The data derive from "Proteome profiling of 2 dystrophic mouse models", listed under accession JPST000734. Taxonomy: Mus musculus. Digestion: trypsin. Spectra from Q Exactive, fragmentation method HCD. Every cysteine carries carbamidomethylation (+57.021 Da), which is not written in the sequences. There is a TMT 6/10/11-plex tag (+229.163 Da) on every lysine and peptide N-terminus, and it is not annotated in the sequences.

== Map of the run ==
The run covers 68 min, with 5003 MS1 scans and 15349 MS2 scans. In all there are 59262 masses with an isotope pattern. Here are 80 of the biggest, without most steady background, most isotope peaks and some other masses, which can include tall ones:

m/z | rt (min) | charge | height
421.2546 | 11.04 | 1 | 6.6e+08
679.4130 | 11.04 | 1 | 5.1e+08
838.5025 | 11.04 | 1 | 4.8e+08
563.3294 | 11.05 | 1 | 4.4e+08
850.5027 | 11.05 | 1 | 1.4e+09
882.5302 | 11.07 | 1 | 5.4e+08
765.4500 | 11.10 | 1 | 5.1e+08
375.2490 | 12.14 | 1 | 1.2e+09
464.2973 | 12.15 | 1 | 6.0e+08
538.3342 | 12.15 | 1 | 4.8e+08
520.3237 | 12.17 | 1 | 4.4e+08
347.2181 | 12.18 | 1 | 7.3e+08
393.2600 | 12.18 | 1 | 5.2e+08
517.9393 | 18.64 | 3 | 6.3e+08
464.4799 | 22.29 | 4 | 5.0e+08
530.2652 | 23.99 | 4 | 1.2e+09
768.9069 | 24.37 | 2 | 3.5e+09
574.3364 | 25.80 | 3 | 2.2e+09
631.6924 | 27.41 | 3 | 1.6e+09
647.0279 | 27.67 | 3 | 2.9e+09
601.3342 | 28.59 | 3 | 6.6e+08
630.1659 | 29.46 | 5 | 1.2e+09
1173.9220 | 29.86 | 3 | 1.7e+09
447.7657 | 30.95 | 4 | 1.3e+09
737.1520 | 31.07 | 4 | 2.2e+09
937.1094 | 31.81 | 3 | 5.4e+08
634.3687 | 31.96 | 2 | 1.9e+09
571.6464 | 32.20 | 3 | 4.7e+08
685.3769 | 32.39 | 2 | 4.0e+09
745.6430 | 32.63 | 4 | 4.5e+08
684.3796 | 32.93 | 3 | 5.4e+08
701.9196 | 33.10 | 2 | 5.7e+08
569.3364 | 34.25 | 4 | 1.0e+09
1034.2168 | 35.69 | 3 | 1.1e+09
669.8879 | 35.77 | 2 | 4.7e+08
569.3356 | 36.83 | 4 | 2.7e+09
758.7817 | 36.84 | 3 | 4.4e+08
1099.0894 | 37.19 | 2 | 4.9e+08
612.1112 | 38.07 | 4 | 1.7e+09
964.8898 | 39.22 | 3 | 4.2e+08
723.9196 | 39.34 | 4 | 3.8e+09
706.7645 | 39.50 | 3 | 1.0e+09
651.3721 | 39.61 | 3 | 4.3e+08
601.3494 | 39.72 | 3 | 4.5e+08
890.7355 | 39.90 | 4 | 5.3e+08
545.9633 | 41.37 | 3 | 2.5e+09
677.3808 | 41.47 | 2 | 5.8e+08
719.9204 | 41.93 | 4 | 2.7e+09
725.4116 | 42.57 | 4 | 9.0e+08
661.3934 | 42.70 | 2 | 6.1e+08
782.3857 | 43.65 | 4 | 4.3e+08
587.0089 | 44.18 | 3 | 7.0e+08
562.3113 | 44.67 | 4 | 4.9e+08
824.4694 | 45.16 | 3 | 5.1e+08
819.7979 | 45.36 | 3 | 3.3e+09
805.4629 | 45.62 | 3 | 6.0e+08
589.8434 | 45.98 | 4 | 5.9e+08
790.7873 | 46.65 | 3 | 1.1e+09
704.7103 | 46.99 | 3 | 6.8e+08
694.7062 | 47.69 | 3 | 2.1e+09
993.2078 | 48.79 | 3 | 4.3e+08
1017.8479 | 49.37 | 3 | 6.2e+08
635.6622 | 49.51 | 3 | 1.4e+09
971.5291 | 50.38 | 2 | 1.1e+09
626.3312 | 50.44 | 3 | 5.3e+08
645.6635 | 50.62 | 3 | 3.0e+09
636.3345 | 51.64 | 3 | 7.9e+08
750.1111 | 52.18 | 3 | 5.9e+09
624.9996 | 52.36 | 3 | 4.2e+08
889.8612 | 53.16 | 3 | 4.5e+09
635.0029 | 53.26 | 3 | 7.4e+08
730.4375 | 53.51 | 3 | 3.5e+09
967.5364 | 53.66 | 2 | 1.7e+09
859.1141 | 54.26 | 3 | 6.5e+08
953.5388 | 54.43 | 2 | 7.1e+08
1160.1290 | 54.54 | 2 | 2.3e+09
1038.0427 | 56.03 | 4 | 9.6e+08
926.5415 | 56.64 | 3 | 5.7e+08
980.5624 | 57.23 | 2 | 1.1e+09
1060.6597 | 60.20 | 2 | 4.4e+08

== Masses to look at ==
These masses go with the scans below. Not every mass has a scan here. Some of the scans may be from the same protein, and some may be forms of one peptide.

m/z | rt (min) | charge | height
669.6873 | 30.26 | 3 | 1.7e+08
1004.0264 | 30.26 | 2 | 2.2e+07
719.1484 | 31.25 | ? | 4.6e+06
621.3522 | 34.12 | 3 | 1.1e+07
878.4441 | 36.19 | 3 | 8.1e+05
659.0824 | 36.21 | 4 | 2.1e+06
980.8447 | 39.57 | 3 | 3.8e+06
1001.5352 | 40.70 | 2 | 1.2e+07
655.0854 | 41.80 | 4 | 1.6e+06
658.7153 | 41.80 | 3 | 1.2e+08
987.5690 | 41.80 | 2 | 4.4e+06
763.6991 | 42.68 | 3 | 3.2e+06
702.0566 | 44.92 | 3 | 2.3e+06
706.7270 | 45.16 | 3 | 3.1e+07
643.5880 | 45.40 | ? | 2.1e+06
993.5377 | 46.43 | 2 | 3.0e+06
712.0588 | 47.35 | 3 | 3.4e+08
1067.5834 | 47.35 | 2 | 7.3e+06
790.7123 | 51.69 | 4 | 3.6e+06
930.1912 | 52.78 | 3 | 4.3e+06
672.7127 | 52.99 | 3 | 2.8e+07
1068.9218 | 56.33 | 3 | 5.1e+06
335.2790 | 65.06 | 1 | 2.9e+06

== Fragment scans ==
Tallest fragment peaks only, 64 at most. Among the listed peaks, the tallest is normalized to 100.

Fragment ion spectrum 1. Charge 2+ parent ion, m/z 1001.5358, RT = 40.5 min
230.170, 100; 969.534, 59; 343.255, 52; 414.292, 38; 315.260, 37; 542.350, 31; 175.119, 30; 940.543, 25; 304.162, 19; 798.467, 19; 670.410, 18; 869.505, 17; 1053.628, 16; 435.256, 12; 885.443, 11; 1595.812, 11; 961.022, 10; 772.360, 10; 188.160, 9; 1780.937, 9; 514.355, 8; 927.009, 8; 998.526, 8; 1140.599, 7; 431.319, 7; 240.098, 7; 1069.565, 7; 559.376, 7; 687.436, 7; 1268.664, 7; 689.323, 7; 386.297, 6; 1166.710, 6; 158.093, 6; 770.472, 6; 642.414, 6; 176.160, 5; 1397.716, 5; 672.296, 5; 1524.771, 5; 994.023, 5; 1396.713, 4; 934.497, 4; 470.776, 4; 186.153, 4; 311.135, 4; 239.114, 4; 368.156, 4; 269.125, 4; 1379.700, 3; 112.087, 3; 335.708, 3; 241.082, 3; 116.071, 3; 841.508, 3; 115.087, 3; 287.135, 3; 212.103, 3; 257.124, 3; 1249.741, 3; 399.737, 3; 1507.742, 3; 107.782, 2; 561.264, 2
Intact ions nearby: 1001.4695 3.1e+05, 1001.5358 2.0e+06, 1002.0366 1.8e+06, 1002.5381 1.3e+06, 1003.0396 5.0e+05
Ranking:
* LAQQQAALLM[Oxidation]QQEER (prob. 99%)
Protein: Splicing factor 3B subunit 2 (Sf3b2, Q3UJB0)
Identified fragments: 230.17 = tag ion, 969.53 = precursor-CH4SO²⁺, 343.26 = b1, 414.29 = b2, 315.26 = a1, 542.35 = b3, 175.12 = y1, 940.54 = b7, 304.16 = y2, 798.47 = b5, 670.41 = b4, 869.51 = b6, 1053.63 = b8, 885.44 = y7-CH4SO, 1595.81 = y14-CH4SO, 772.36 = y6-CH4SO, 514.36 = a3, 998.53 = y8-CH4SO, 1140.60 = y10-CH4SO, 1069.57 = y9-CH4SO, 1268.66 = y11-CH4SO, 689.32 = y5, 386.30 = a2, 1166.71 = b9, 158.09 = y1-NH3, 770.47 = a5, 642.41 = a4, 1397.72 = y12-CH4SO M+1, 672.30 = y5-NH3, 1524.77 = y13-CH4SO, 1396.71 = y12-CH4SO, 112.09 = immonium R-NH3, 841.51 = a6, 287.14 = y2-NH3, 257.12 = internal-QQ, 1249.74 = b10-CH4SO, 561.26 = y4

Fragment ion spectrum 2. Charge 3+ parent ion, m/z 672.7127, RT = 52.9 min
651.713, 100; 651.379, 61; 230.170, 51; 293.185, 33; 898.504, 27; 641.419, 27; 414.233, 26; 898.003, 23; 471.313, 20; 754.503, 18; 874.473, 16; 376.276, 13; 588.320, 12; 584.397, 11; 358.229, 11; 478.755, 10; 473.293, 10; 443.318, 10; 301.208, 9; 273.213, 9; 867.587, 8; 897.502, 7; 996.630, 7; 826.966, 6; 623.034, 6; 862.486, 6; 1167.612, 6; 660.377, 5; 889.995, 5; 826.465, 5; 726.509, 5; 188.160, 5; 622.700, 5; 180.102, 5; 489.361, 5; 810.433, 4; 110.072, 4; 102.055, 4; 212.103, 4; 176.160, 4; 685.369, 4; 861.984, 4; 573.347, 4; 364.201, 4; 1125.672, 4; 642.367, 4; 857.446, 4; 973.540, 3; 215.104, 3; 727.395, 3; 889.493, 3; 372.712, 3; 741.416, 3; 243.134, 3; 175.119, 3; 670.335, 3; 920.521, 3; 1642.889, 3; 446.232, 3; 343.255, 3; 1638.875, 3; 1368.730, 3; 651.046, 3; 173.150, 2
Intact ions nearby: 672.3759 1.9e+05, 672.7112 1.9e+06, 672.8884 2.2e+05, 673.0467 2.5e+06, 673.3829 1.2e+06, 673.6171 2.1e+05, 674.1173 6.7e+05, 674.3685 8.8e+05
Ranking:
* AGLLGLLEEM[Oxidation]RDD[Dehydrated]K (prob. 85%)
* AGLLGLLEEM[Oxidation]RD[Dehydrated]DK (prob. 5%)
The peaks do not settle the modification site.
Protein: Myosin-1 (Myh1, Q5SX40) (or a close relative)
Identified fragments, assuming the first: 651.71 = precursor-CH4SO³⁺ M+1, 651.38 = precursor-CH4SO³⁺, 230.17 = tag ion, 641.42 = b5, 414.23 = y5-CH4SO²⁺, 471.31 = b3, 754.50 = b6, 376.28 = y1, 588.32 = y3, 584.40 = b4, 358.23 = b2, 473.29 = y2, 443.32 = a3, 301.21 = b1, 273.21 = a1, 867.59 = b7, 996.63 = b8, 726.51 = a6, 102.06 = immonium E, 364.20 = y4-NH3²⁺, 1125.67 = b9, 727.40 = y4-NH3, 372.71 = y4²⁺, 446.23 = y5²⁺, 1368.73 = y10-CH4SO

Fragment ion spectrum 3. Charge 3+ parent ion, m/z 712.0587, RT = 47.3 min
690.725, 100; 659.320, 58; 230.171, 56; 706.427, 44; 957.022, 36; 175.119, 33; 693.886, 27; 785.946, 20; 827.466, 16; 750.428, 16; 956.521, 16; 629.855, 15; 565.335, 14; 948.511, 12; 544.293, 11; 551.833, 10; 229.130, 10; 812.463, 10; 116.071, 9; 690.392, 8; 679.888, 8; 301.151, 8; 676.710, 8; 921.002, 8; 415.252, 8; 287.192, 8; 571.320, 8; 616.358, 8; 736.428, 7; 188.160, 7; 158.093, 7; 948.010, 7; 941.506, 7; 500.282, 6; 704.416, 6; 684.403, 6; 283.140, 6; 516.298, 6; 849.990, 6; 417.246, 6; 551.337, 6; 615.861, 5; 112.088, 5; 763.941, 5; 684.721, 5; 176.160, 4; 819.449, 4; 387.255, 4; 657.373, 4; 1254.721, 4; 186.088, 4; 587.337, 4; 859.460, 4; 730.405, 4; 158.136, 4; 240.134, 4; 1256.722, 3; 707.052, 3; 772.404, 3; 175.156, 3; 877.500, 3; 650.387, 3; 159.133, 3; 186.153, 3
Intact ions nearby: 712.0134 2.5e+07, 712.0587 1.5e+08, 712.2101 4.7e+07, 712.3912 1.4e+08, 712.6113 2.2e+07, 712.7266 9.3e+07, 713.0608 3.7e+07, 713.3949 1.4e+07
Ranking:
* GQEDLKEQLAM[Oxidation]VE[Methyl]R (prob. 90%)
Protein: Myosin-1 (Myh1, Q5SX40) (or a close relative)
Identified fragments: 690.73 = precursor-CH4SO³⁺, 659.32 = b4, 230.17 = tag ion, 175.12 = y1, 693.89 = b8²⁺, 785.95 = b10²⁺, 750.43 = b9²⁺, 629.86 = b7²⁺, 565.34 = b6²⁺, 544.29 = b3, 812.46 = y7-CH4SO, 301.15 = y2-NH3, 415.25 = b2, 287.19 = b1, 571.32 = y5-CH4SO, 158.09 = y1-NH3, 941.51 = y8-CH4SO, 500.28 = y4-CH4SO, 684.40 = y6-CH4SO, 516.30 = a3, 417.25 = y3, 112.09 = immonium R-NH3, 387.26 = a2, 859.46 = b11²⁺, 772.40 = b5

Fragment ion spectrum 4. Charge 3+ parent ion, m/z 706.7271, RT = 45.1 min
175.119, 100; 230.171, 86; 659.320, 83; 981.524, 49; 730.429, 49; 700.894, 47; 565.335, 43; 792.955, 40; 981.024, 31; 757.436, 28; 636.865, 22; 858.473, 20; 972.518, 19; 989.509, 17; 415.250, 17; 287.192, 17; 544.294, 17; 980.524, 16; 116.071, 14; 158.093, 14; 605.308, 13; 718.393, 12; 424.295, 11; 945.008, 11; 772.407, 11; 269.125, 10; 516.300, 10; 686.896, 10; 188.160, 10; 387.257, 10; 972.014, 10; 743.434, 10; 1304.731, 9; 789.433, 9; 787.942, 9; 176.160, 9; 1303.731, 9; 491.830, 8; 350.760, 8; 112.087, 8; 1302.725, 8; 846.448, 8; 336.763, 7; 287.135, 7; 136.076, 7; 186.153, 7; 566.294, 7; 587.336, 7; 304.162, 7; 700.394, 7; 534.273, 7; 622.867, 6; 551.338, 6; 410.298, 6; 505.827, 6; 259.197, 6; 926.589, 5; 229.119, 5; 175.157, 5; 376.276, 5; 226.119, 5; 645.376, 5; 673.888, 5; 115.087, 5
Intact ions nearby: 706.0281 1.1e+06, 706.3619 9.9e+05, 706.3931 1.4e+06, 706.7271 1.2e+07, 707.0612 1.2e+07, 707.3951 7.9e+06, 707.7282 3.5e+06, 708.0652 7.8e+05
Compared with scan 3, this peptide measures about 15.99 Da lighter. The peaks in common include scan 3's b1, b2, b3, b4, b5, b6²⁺ and y1.
Ranking:
* GQEDLKE[Methyl]QLAMVER (prob. 90%)
Protein: Myosin-1 (Myh1, Q5SX40) (or a close relative)
Identified fragments: 175.12 = y1, 230.17 = tag ion, 659.32 = b4, 730.43 = y10²⁺, 700.89 = b8²⁺, 565.34 = b6²⁺, 792.96 = b10²⁺, 757.44 = b9²⁺, 636.87 = b7²⁺, 858.47 = b11²⁺, 989.51 = y8, 415.25 = b2, 287.19 = b1, 544.29 = b3, 158.09 = y1-NH3, 605.31 = y5, 718.39 = y6, 772.41 = b5, 516.30 = a3, 387.26 = a2, 787.94 = y11²⁺, 112.09 = immonium R-NH3, 846.45 = y7, 287.14 = y2-NH3, 304.16 = y2, 534.27 = y4, 259.20 = a1, 229.12 = internal-DL, 673.89 = y9²⁺

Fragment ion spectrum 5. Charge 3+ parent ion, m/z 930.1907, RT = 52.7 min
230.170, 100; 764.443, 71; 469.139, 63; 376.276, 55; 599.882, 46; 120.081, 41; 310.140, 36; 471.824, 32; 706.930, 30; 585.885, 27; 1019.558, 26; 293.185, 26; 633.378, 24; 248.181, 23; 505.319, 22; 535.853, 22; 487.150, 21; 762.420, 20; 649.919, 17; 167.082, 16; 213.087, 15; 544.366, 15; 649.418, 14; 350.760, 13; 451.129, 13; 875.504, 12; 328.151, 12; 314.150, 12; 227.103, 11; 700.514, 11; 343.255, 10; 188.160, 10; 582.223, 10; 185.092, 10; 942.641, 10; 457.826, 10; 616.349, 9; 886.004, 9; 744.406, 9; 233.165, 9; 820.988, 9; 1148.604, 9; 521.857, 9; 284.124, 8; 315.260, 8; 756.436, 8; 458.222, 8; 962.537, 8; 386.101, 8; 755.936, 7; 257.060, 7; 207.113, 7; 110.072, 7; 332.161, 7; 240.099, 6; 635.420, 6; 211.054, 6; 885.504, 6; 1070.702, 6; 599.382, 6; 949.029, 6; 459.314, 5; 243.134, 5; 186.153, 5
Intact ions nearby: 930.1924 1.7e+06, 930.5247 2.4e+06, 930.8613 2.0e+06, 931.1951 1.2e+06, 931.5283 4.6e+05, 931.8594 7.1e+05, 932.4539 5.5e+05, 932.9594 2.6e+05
Ranking:
* IKLEQQVDDLEGSLEQEK (prob. 99%)
Protein: Myosin-1 (Myh1, Q5SX40) (or a close relative)
Identified fragments: 230.17 = tag ion, 764.44 = b9²⁺, 376.28 = y1, 599.88 = b6²⁺, 471.82 = b4²⁺, 706.93 = b8²⁺, 1019.56 = y7, 633.38 = y3, 505.32 = y2, 535.85 = b5²⁺, 762.42 = y4, 649.92 = b7²⁺ M+1, 649.42 = b7²⁺, 350.76 = b2²⁺, 875.50 = y5, 700.51 = b2, 343.26 = b1, 942.64 = b4, 616.35 = y3-NH3, 886.00 = b11²⁺ M+1, 744.41 = y4-H2O, 820.99 = b10²⁺, 1148.60 = y8, 315.26 = a1, 756.44 = b9-NH3²⁺ M+1, 458.22 = internal-SLEQ, 962.54 = y6, 755.94 = b9-NH3²⁺, 885.50 = b11²⁺, 1070.70 = b5, 949.03 = b13-NH3²⁺, 243.13 = internal-LE

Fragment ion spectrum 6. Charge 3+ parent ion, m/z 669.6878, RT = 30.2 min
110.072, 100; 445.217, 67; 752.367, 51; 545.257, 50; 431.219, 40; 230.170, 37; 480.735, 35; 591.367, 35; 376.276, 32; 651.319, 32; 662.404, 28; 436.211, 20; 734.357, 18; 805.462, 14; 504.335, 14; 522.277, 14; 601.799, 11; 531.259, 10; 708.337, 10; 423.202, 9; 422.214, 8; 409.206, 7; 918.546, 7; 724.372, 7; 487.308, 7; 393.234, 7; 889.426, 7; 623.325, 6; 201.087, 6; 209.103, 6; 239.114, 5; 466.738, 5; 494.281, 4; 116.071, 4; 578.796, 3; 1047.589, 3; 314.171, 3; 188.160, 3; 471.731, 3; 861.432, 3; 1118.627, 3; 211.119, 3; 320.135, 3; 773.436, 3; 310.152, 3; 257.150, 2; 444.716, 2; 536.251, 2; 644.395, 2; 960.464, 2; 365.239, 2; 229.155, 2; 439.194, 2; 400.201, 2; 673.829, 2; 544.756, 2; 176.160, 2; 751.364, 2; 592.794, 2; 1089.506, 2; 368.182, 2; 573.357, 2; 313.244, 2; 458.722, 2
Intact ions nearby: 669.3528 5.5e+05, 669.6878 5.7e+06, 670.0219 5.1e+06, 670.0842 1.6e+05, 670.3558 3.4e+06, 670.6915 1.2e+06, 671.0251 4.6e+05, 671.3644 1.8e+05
Ranking:
* YEETHAELE[Methyl]ASQK (prob. 90%)
Protein: Myosin-1 (Myh1, Q5SX40) (or a close relative)
Identified fragments: 110.07 = immonium H, 445.22 = b5²⁺, 752.37 = b4, 545.26 = b7²⁺, 230.17 = tag ion, 480.74 = b6²⁺, 591.37 = y3, 376.28 = y1, 651.32 = b3, 662.40 = y4, 436.21 = b5-H2O²⁺, 734.36 = b4-H2O, 805.46 = y5, 504.34 = y2, 522.28 = b2, 601.80 = b8²⁺, 918.55 = y6, 724.37 = a4, 487.31 = y2-NH3, 393.23 = b1, 889.43 = b5, 623.33 = a3, 201.09 = internal-AE, 209.10 = internal-HA, 239.11 = internal-TH, 494.28 = a2, 1047.59 = y7, 314.17 = internal-AEL, 471.73 = b6-H2O²⁺, 861.43 = a5, 1118.63 = y8, 211.12 = internal-TH-CO, 310.15 = internal-THA, 257.15 = internal-LE[Methyl], 536.25 = b7-H2O²⁺, 644.40 = y4-H2O, 960.46 = b6, 365.24 = a1, 229.16 = internal-LE[Methyl]-CO, 439.19 = internal-ETHA, 592.79 = b8-H2O²⁺, 1089.51 = b7, 573.36 = y3-H2O

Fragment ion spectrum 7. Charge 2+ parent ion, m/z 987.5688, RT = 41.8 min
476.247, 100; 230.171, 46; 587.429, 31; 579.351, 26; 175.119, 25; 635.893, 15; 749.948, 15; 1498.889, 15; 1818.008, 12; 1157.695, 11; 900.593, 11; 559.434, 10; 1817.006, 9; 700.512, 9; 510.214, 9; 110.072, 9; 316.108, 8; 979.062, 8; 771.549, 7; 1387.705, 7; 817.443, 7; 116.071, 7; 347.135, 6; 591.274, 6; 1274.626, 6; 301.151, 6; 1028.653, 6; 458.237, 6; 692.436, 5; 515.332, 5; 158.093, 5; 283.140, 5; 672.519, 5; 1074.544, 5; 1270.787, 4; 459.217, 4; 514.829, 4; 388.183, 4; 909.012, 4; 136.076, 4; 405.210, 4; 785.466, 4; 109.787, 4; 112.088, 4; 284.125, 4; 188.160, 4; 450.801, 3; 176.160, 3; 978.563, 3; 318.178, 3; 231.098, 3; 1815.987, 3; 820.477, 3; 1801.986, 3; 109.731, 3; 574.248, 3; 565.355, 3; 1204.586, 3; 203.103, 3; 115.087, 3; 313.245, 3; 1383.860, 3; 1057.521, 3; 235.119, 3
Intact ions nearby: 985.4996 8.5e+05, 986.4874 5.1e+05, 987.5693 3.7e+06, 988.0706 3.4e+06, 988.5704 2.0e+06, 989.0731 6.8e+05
Ranking:
* KIAEQELLDASE[Methyl]R (prob. 90%)
Protein: Myosin-1 (Myh1, Q5SX40) (or a close relative)
Identified fragments: 476.25 = y4, 230.17 = tag ion, 587.43 = b1, 579.35 = b6²⁺, 175.12 = y1, 635.89 = b7²⁺, 749.95 = b9²⁺, 1498.89 = b9, 1157.70 = b6, 900.59 = b4, 559.43 = a1, 700.51 = b2, 979.06 = precursor-NH3²⁺, 771.55 = b3, 1387.71 = y12, 817.44 = y7, 591.27 = y5, 1274.63 = y11, 301.15 = y2-NH3, 1028.65 = b5, 458.24 = y4-H2O, 692.44 = b8²⁺, 158.09 = y1-NH3, 672.52 = a2, 1074.54 = y9, 1270.79 = b7, 459.22 = y4-NH3, 388.18 = y3-NH3, 405.21 = y3, 785.47 = b10²⁺, 112.09 = immonium R-NH3, 978.56 = precursor-H2O²⁺, 318.18 = y2, 231.10 = internal-SE[Methyl], 820.48 = b11-NH3²⁺, 574.25 = y5-NH3, 203.10 = internal-SE[Methyl]-CO, 1383.86 = b8, 1057.52 = y9-NH3

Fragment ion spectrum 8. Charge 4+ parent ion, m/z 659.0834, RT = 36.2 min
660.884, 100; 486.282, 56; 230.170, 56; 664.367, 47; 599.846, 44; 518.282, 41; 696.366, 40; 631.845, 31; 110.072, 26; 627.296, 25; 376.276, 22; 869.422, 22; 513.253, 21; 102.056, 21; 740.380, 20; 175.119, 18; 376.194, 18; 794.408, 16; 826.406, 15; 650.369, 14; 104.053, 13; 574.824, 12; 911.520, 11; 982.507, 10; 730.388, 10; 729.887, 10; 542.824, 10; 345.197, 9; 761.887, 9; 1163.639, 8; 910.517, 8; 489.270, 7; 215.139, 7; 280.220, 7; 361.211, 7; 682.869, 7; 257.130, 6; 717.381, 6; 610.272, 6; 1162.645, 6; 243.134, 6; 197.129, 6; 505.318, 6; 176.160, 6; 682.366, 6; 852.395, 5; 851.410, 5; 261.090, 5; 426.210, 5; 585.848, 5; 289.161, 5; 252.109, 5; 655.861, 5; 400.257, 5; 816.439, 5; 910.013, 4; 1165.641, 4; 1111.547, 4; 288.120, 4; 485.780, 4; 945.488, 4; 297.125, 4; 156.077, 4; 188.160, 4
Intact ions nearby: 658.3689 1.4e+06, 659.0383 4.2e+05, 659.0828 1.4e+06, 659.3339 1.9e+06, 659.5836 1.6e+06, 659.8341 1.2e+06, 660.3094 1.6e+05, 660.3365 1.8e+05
Ranking:
* KM[Oxidation]EGDLNEMEIQ[Deamidated]LNHSNR (prob. 99%)
Protein: Myosin-1 (Myh1, Q5SX40) (or a close relative)
Identified fragments: 230.17 = tag ion, 518.28 = b5²⁺, 696.37 = b8²⁺, 631.85 = b7²⁺, 110.07 = immonium H, 627.30 = y5, 869.42 = y7, 513.25 = y4, 102.06 = immonium E, 740.38 = y6, 175.12 = y1, 376.19 = y3, 826.41 = b10²⁺, 104.05 = immonium M, 574.82 = b6²⁺, 982.51 = y8, 761.89 = b9²⁺, 257.13 = y4²⁺, 610.27 = y5-NH3, 852.40 = y7-NH3, 851.41 = y7-H2O, 426.21 = y7-H2O²⁺, 289.16 = y2, 1111.55 = y9

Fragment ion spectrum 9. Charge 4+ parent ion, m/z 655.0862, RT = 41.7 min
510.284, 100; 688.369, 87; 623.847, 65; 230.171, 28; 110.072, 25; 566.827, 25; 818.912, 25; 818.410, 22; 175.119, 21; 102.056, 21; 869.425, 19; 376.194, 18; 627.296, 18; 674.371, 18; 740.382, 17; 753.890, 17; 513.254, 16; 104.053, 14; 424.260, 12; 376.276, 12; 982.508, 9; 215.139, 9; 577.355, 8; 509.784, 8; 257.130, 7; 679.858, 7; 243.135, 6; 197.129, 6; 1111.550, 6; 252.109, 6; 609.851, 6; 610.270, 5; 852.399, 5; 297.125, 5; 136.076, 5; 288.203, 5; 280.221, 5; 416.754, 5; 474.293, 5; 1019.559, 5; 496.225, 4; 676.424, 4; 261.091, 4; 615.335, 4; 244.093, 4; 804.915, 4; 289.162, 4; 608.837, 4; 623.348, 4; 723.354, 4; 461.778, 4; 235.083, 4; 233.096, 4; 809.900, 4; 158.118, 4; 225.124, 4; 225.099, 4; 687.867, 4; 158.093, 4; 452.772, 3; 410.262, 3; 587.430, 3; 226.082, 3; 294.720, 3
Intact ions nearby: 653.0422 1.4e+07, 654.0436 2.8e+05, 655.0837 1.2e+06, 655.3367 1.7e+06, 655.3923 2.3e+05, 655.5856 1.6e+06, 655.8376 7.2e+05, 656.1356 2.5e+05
Against scan 8, the neutral mass is about 15.99 Da lighter. The peaks in common include that scan's y3, y4, y4²⁺, y5, y6, y7, y8 and y9. Shifted by that mass, divided by the ion's charge: scan 8's b5²⁺ to 510.28, b6²⁺ to 566.83, b7²⁺ to 623.85, b8²⁺ to 688.37, b9²⁺ to 753.89.
Ranking:
* KMEGDLNEMEIQ[Deamidated]LNHSNR (prob. 99%)
Protein: Myosin-1 (Myh1, Q5SX40) (or a close relative)
Identified fragments: 510.28 = b5²⁺, 688.37 = b8²⁺, 623.85 = b7²⁺, 230.17 = tag ion, 110.07 = immonium H, 566.83 = b6²⁺, 818.91 = b10²⁺ M+1, 818.41 = b10²⁺, 175.12 = y1, 102.06 = immonium E, 869.43 = y7, 376.19 = y3, 627.30 = y5, 740.38 = y6, 753.89 = b9²⁺, 513.25 = y4, 104.05 = immonium M, 424.26 = b3²⁺, 982.51 = y8, 215.14 = internal-EI-CO, 257.13 = y4²⁺, 679.86 = b8-NH3²⁺, 243.14 = internal-EI, 1111.55 = y9, 252.11 = internal-NH, 610.27 = y5-NH3, 852.40 = y7-NH3, 1019.56 = b5, 496.23 = y4-NH3, 261.09 = internal-ME, 615.34 = b7-NH3²⁺, 244.09 = internal-NE, 289.16 = y2, 723.35 = y6-NH3, 233.10 = internal-ME-CO, 809.90 = b10-NH3²⁺, 225.12 = internal-EI-H2O, 225.10 = internal-HS, 158.09 = y1-NH3, 452.77 = b4²⁺, 587.43 = b1, 226.08 = internal-NE-H2O

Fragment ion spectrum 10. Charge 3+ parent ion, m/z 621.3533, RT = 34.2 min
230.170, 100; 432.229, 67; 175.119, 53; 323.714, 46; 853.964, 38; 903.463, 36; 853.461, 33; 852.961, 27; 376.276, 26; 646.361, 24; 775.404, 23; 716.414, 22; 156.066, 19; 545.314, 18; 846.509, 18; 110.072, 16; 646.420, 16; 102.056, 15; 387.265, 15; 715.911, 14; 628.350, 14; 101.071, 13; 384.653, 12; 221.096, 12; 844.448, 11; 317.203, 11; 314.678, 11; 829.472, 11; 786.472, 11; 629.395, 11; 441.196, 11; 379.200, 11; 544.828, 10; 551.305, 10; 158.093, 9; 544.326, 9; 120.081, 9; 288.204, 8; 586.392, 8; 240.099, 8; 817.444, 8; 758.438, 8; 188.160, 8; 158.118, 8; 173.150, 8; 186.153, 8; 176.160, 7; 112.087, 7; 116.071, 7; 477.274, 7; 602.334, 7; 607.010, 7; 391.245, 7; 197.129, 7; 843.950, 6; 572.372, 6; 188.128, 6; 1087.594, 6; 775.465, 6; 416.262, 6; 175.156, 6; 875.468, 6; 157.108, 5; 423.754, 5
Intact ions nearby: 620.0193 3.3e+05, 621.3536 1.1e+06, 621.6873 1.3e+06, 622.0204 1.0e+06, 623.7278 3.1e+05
Ranking:
* SDLTEQIAEGGKR (prob. 99%)
Protein: Myosin-1 (Myh1, Q5SX40) (or a close relative)
Identified fragments: 230.17 = tag ion, 432.23 = b2, 175.12 = y1, 323.71 = y4²⁺, 903.46 = b6, 646.36 = b4, 775.40 = b5, 716.41 = y11²⁺ M+1, 545.31 = b3, 846.51 = y6, 646.42 = y4, 102.06 = immonium E, 715.91 = y11²⁺, 628.35 = b4-H2O, 101.07 = immonium Q, 317.20 = b1, 829.47 = y6-NH3, 629.40 = y4-NH3, 544.83 = y8²⁺ M+1, 158.09 = y1-NH3, 544.33 = y8²⁺, 758.44 = y5-NH3, 112.09 = immonium R-NH3, 572.37 = y3-NH3, 1087.59 = b8, 775.47 = y5, 875.47 = a6, 157.11 = y1-H2O, 423.75 = y6²⁺

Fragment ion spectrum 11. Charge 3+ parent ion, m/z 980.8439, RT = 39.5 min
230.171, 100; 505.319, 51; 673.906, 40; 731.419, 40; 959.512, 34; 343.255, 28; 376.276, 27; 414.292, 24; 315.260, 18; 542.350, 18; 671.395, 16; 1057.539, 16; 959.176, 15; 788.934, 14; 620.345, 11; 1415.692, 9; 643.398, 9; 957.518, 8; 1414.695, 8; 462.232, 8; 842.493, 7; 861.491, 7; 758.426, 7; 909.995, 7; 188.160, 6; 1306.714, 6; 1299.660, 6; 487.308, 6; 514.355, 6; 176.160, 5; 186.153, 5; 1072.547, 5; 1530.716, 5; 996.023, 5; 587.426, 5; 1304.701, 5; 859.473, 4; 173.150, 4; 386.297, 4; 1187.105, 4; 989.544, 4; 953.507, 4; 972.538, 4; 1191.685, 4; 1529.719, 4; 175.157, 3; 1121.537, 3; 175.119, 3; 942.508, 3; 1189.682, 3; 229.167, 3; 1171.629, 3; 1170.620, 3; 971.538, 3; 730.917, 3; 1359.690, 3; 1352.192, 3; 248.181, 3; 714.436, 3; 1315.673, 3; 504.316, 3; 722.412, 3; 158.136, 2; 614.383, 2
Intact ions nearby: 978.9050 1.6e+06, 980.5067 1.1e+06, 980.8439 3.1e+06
Ranking:
* LAQESTM[Dioxidation]DVENDKQQLDEK (prob. 85%)
* anything else (prob. 15%)
Protein: Myosin-1 (Myh1, Q5SX40)
Identified fragments: 230.17 = tag ion, 505.32 = y2, 673.91 = y7²⁺, 731.42 = y8²⁺, 343.26 = b1, 376.28 = y1, 414.29 = b2, 315.26 = a1, 542.35 = b3, 671.40 = b4, 620.35 = y3, 643.40 = a4, 861.49 = y5, 758.43 = b5, 487.31 = y2-H2O, 514.36 = a3, 859.47 = b6, 386.30 = a2, 989.54 = y6, 971.54 = y6-H2O, 722.41 = y8-H2O²⁺, 614.38 = internal-KQQ

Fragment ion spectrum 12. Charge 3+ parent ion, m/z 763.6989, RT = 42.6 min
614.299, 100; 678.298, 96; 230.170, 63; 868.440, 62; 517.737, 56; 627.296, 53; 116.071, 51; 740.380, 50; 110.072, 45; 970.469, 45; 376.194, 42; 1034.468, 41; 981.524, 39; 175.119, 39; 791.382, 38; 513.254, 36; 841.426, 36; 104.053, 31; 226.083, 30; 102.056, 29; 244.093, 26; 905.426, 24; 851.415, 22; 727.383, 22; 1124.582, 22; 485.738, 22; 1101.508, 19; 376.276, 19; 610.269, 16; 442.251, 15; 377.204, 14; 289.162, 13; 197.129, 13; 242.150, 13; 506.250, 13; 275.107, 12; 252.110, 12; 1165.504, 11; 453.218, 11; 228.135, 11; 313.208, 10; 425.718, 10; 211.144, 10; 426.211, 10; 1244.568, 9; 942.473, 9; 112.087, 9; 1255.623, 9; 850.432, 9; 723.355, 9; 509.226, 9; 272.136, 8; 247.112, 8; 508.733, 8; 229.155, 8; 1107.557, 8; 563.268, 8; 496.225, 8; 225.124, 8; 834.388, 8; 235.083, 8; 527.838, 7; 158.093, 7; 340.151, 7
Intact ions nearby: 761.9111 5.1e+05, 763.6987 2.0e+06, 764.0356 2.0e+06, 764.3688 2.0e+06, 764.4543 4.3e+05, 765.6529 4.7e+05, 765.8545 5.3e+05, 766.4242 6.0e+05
Relative to scan 8, the neutral mass is about 344.23 Da lighter. Recurring here: that scan's y1, y2, y3, y4, y5 and y6.
Ranking:
* M[Oxidation]EGDLNEME[Methyl]IQLNHSNR (prob. 90%)
Protein: Myosin-1 (Myh1, Q5SX40) (or a close relative)
Identified fragments: 614.30 = b4-CH4SO, 678.30 = b4, 230.17 = tag ion, 868.44 = y7, 627.30 = y5, 740.38 = y6, 110.07 = immonium H, 970.47 = b7-CH4SO, 376.19 = y3, 1034.47 = b7, 981.52 = y8, 175.12 = y1, 791.38 = b5, 513.25 = y4, 841.43 = b6-CH4SO, 104.05 = immonium M, 226.08 = internal-NE-H2O, 102.06 = immonium E, 244.09 = internal-NE, 905.43 = b6, 851.42 = y7-NH3, 727.38 = b5-CH4SO, 1124.58 = y9, 1101.51 = b8-CH4SO, 610.27 = y5-NH3, 442.25 = b2-CH4SO, 377.20 = b1, 289.16 = y2, 242.15 = internal-IQ, 506.25 = b2, 275.11 = internal-ME[Methyl], 252.11 = internal-NH, 1165.50 = b8, 228.14 = internal-LN, 425.72 = y7-H2O²⁺, 426.21 = y7-NH3²⁺, 1244.57 = b9-CH4SO, 112.09 = immonium R-NH3, 1255.62 = y10, 850.43 = y7-H2O, 723.36 = y6-NH3, 272.14 = y2-NH3, 247.11 = internal-ME[Methyl]-CO, 1107.56 = y9-NH3, 563.27 = b3, 496.23 = y4-NH3, 158.09 = y1-NH3

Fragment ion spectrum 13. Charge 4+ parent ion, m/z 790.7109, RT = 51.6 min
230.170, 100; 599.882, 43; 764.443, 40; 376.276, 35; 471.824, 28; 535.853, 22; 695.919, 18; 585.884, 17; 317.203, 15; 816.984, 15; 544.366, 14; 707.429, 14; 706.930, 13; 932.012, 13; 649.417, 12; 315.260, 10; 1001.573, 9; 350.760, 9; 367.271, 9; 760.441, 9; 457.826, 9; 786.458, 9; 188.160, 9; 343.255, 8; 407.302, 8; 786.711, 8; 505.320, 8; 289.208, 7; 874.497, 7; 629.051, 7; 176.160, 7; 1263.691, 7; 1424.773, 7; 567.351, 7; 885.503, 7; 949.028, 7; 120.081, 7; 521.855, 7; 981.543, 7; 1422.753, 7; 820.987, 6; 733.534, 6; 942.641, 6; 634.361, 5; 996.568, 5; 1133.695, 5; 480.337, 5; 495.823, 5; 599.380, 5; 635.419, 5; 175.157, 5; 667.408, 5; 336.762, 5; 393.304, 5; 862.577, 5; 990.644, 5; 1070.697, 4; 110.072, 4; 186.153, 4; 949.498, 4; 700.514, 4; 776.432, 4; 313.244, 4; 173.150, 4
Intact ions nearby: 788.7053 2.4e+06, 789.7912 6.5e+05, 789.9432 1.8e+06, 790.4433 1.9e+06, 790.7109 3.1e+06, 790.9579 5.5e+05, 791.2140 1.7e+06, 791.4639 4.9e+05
Compared with scan 5, this peptide measures about 371.26 Da heavier. Shared peaks include scan 5's b5²⁺, b6²⁺, b7²⁺, b8²⁺, b9²⁺, b10²⁺, b11²⁺ and y1. Shifted by that mass: scan 5's y4 to 1133.70 (y5 here).
Ranking:
* IKLEQQVDDLEGSLE[Methyl]QEKK (prob. 90%)
Protein: Myosin-1 (Myh1, Q5SX40) (or a close relative)
Identified fragments: 230.17 = tag ion, 599.88 = b6²⁺, 764.44 = b9²⁺, 376.28 = y1, 471.82 = b4²⁺, 535.85 = b5²⁺, 695.92 = y8²⁺, 816.98 = y10²⁺, 707.43 = b8²⁺ M+1, 706.93 = b8²⁺, 932.01 = y12²⁺, 649.42 = b7²⁺, 315.26 = a1, 350.76 = b2²⁺, 367.27 = y2²⁺, 760.44 = y9²⁺, 786.46 = precursor-NH3⁴⁺, 343.26 = b1, 407.30 = b3²⁺, 786.71 = precursor-NH3⁴⁺ M+1, 874.50 = y11²⁺, 567.35 = y5²⁺, 885.50 = b11²⁺, 949.03 = b13-NH3²⁺, 981.54 = y13²⁺, 820.99 = b10²⁺, 733.53 = y2, 942.64 = b4, 1133.70 = y5, 495.82 = y4²⁺, 667.41 = y7²⁺, 862.58 = y3, 990.64 = y4, 1070.70 = b5, 700.51 = b2

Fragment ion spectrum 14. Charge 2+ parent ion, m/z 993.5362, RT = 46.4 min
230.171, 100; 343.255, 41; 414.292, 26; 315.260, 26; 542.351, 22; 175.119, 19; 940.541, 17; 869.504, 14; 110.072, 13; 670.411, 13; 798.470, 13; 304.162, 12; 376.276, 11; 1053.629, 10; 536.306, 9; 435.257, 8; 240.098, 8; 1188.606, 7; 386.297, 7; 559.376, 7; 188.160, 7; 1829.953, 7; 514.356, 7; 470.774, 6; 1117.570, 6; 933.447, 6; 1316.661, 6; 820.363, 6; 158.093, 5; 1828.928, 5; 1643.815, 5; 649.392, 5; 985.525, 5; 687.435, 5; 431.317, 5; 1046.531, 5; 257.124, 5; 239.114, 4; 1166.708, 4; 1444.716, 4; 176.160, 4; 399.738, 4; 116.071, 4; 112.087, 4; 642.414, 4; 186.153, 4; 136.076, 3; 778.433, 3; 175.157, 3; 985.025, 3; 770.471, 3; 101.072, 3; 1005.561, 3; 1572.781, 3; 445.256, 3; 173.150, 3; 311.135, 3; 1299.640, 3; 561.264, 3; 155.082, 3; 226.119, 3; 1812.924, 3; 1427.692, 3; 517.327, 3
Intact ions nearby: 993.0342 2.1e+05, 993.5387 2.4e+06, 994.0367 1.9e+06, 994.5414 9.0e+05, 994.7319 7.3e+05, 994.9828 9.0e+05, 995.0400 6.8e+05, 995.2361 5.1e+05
Relative to scan 1, the neutral mass is about 16.00 Da lighter. The peaks in common include that scan's b5, b6, b7, b8, b9, y1, y2 and y4.
Ranking:
* LAQQQAALLMQQEER (prob. 99%)
Protein: Splicing factor 3B subunit 2 (Sf3b2, Q3UJB0)
Identified fragments: 230.17 = tag ion, 343.26 = b1, 414.29 = b2, 315.26 = a1, 542.35 = b3, 175.12 = y1, 940.54 = b7, 869.50 = b6, 670.41 = b4, 798.47 = b5, 304.16 = y2, 1053.63 = b8, 1188.61 = y10, 386.30 = a2, 514.36 = a3, 1117.57 = y9, 933.45 = y7, 1316.66 = y11, 820.36 = y6, 158.09 = y1-NH3, 1643.82 = y14, 985.53 = precursor-NH3²⁺ M+1, 1046.53 = y8, 257.12 = internal-QQ, 1166.71 = b9, 1444.72 = y12, 112.09 = immonium R-NH3, 642.41 = a4, 985.03 = precursor-NH3²⁺, 770.47 = a5, 101.07 = immonium Q, 1572.78 = y13, 1299.64 = y11-NH3, 561.26 = y4, 1427.69 = y12-NH3

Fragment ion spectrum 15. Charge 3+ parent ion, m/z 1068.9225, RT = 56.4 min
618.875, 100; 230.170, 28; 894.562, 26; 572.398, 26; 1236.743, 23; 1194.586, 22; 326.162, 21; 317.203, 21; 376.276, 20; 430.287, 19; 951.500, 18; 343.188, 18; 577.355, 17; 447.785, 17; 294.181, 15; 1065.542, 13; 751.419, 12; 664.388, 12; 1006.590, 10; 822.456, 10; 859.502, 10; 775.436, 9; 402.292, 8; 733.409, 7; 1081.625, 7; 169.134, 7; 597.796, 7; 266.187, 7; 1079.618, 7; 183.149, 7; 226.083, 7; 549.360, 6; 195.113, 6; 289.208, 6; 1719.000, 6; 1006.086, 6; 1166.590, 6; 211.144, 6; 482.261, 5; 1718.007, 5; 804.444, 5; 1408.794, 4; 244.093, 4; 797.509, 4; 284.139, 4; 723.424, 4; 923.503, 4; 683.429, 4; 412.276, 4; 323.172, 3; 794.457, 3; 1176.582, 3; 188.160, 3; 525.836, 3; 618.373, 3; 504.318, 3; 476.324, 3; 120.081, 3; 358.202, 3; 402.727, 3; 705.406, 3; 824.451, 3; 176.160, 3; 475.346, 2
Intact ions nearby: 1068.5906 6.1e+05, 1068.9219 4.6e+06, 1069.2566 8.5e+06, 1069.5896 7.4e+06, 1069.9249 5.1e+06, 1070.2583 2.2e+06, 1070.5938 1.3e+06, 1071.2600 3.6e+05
Ranking:
* SLFSSAENEPPVPLVGN[Deamidated]WRPPQPVK (prob. 99%)
Protein: Carbonic anhydrase 3 (Ca3, P16015)
Identified fragments: 618.88 = y8²⁺, 230.17 = tag ion, 894.56 = y6, 572.40 = y3, 1236.74 = y8, 1194.59 = b9, 317.20 = b1, 376.28 = y1, 430.29 = b2, 951.50 = b7, 343.19 = internal-WR, 577.36 = b3, 447.79 = y6²⁺, 294.18 = internal-PPV, 1065.54 = b8, 751.42 = b5, 664.39 = b4, 1006.59 = y16²⁺ M+1, 822.46 = b6, 859.50 = y13²⁺, 402.29 = a2, 733.41 = b5-H2O, 183.15 = internal-PL-CO, 226.08 = internal-EN-H2O, 549.36 = a3, 195.11 = internal-PP, 289.21 = a1, 1719.00 = y13 M+1, 1006.09 = y16²⁺, 1166.59 = a9, 211.14 = internal-PL, 482.26 = internal-PLVGN[Deamidated], 1718.01 = y13, 804.44 = b6-H2O, 1408.79 = y10, 244.09 = internal-EN, 797.51 = y5, 723.42 = a5, 923.50 = a7, 683.43 = y4-NH3, 412.28 = b2-H2O, 323.17 = internal-PPQ, 794.46 = a6, 1176.58 = b9-H2O, 525.84 = y7²⁺, 504.32 = internal-PPVPL, 120.08 = immonium F, 475.35 = y2

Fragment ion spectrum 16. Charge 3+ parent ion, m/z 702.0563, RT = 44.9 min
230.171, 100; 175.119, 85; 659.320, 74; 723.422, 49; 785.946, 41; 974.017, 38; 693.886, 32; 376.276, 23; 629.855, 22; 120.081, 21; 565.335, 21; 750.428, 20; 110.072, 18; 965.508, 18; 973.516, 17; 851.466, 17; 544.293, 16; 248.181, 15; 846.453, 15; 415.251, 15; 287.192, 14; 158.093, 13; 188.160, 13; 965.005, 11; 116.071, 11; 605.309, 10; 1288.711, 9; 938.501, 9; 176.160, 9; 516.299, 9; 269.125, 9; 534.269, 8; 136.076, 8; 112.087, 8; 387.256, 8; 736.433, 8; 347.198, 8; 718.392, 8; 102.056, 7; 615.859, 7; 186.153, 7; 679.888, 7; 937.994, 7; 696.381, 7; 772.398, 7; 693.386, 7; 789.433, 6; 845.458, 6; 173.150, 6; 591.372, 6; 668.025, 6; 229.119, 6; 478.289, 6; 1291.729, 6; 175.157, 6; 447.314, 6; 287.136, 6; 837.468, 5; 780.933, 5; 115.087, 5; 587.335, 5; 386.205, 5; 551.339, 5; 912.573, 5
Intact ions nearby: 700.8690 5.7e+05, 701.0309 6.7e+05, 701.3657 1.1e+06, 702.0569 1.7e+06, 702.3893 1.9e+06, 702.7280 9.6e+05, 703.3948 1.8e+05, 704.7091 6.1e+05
Compared with scan 4, this peptide measures about 14.01 Da lighter. Shared peaks include that scan's b4, b5, b6²⁺, y1, y4, y5, y6 and y7. Moved by the same mass, divided by the ion's charge: scan 4's b7²⁺ to 629.86, b8²⁺ to 693.89, b9²⁺ to 750.43, b10²⁺ to 785.95, b11²⁺ to 851.47.
Ranking:
* GQEDLKEQLAMVER (prob. 99%)
Protein: Myosin-1 (Myh1, Q5SX40) (or a close relative)
Identified fragments: 230.17 = tag ion, 175.12 = y1, 659.32 = b4, 723.42 = y10²⁺, 785.95 = b10²⁺, 693.89 = b8²⁺, 629.86 = b7²⁺, 565.34 = b6²⁺, 750.43 = b9²⁺, 851.47 = b11²⁺, 544.29 = b3, 846.45 = y7, 415.25 = b2, 287.19 = b1, 158.09 = y1-NH3, 605.31 = y5, 516.30 = a3, 534.27 = y4, 112.09 = immonium R-NH3, 387.26 = a2, 718.39 = y6, 102.06 = immonium E, 696.38 = precursor-NH3³⁺, 772.40 = b5, 845.46 = y12²⁺, 229.12 = internal-DL, 287.14 = y2-NH3, 780.93 = y11²⁺, 386.21 = y3-NH3

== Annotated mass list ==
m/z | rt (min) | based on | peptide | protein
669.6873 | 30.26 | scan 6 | YEETHAELE[Methyl]ASQK | Myh1 (or a close relative)
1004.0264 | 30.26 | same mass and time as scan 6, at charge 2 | YEETHAELE[Methyl]ASQK | Myh1 (or a close relative)
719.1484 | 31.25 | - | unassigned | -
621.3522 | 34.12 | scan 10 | SDLTEQIAEGGKR | Myh1 (or a close relative)
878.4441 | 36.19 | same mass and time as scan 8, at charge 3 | KM[Oxidation]EGDLNEMEIQ[Deamidated]LNHSNR | Myh1 (or a close relative)
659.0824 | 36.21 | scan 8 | KM[Oxidation]EGDLNEMEIQ[Deamidated]LNHSNR | Myh1 (or a close relative)
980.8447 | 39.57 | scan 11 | LAQESTM[Dioxidation]DVENDKQQLDEK | Myh1
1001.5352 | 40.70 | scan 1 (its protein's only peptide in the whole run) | LAQQQAALLM[Oxidation]QQEER | Sf3b2 (rests on one peptide)
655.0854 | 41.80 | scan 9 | KMEGDLNEMEIQ[Deamidated]LNHSNR | Myh1 (or a close relative)
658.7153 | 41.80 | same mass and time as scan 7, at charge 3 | KIAEQELLDASE[Methyl]R | Myh1 (or a close relative)
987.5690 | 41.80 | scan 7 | KIAEQELLDASE[Methyl]R | Myh1 (or a close relative)
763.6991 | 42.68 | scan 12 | M[Oxidation]EGDLNEME[Methyl]IQLNHSNR | Myh1 (or a close relative)
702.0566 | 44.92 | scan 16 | GQEDLKEQLAMVER | Myh1 (or a close relative)
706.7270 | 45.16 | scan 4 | GQEDLKE[Methyl]QLAMVER | Myh1 (or a close relative)
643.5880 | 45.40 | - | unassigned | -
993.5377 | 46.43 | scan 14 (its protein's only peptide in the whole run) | LAQQQAALLMQQEER | Sf3b2 (rests on one peptide)
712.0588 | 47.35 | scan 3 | GQEDLKEQLAM[Oxidation]VE[Methyl]R | Myh1 (or a close relative)
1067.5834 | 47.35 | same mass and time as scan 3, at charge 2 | GQEDLKEQLAM[Oxidation]VE[Methyl]R | Myh1 (or a close relative)
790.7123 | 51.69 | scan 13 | IKLEQQVDDLEGSLE[Methyl]QEKK | Myh1 (or a close relative)
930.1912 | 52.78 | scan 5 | IKLEQQVDDLEGSLEQEK | Myh1 (or a close relative)
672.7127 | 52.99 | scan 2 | AGLLGLLEEM[Oxidation]RDD[Dehydrated]K (site uncertain) | Myh1 (or a close relative)
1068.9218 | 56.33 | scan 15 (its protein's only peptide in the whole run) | SLFSSAENEPPVPLVGN[Deamidated]WRPPQPVK | Ca3 (rests on one peptide)
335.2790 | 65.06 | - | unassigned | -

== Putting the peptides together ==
- Scans 2, 3, 4, 5, 6, 7, 8, 9, 10, 11, 12, 13 and 16: 10 peptides of Myosin-1 (Myh1, Q5SX40). These scans cover residues 774-787, 1032-1050, 1068-1086, 1467-1479, 1517-1529, 1624-1641, 1670-1683 and 1707-1719 of its 1942 residues. 9 of the peptides could also come from a close relative.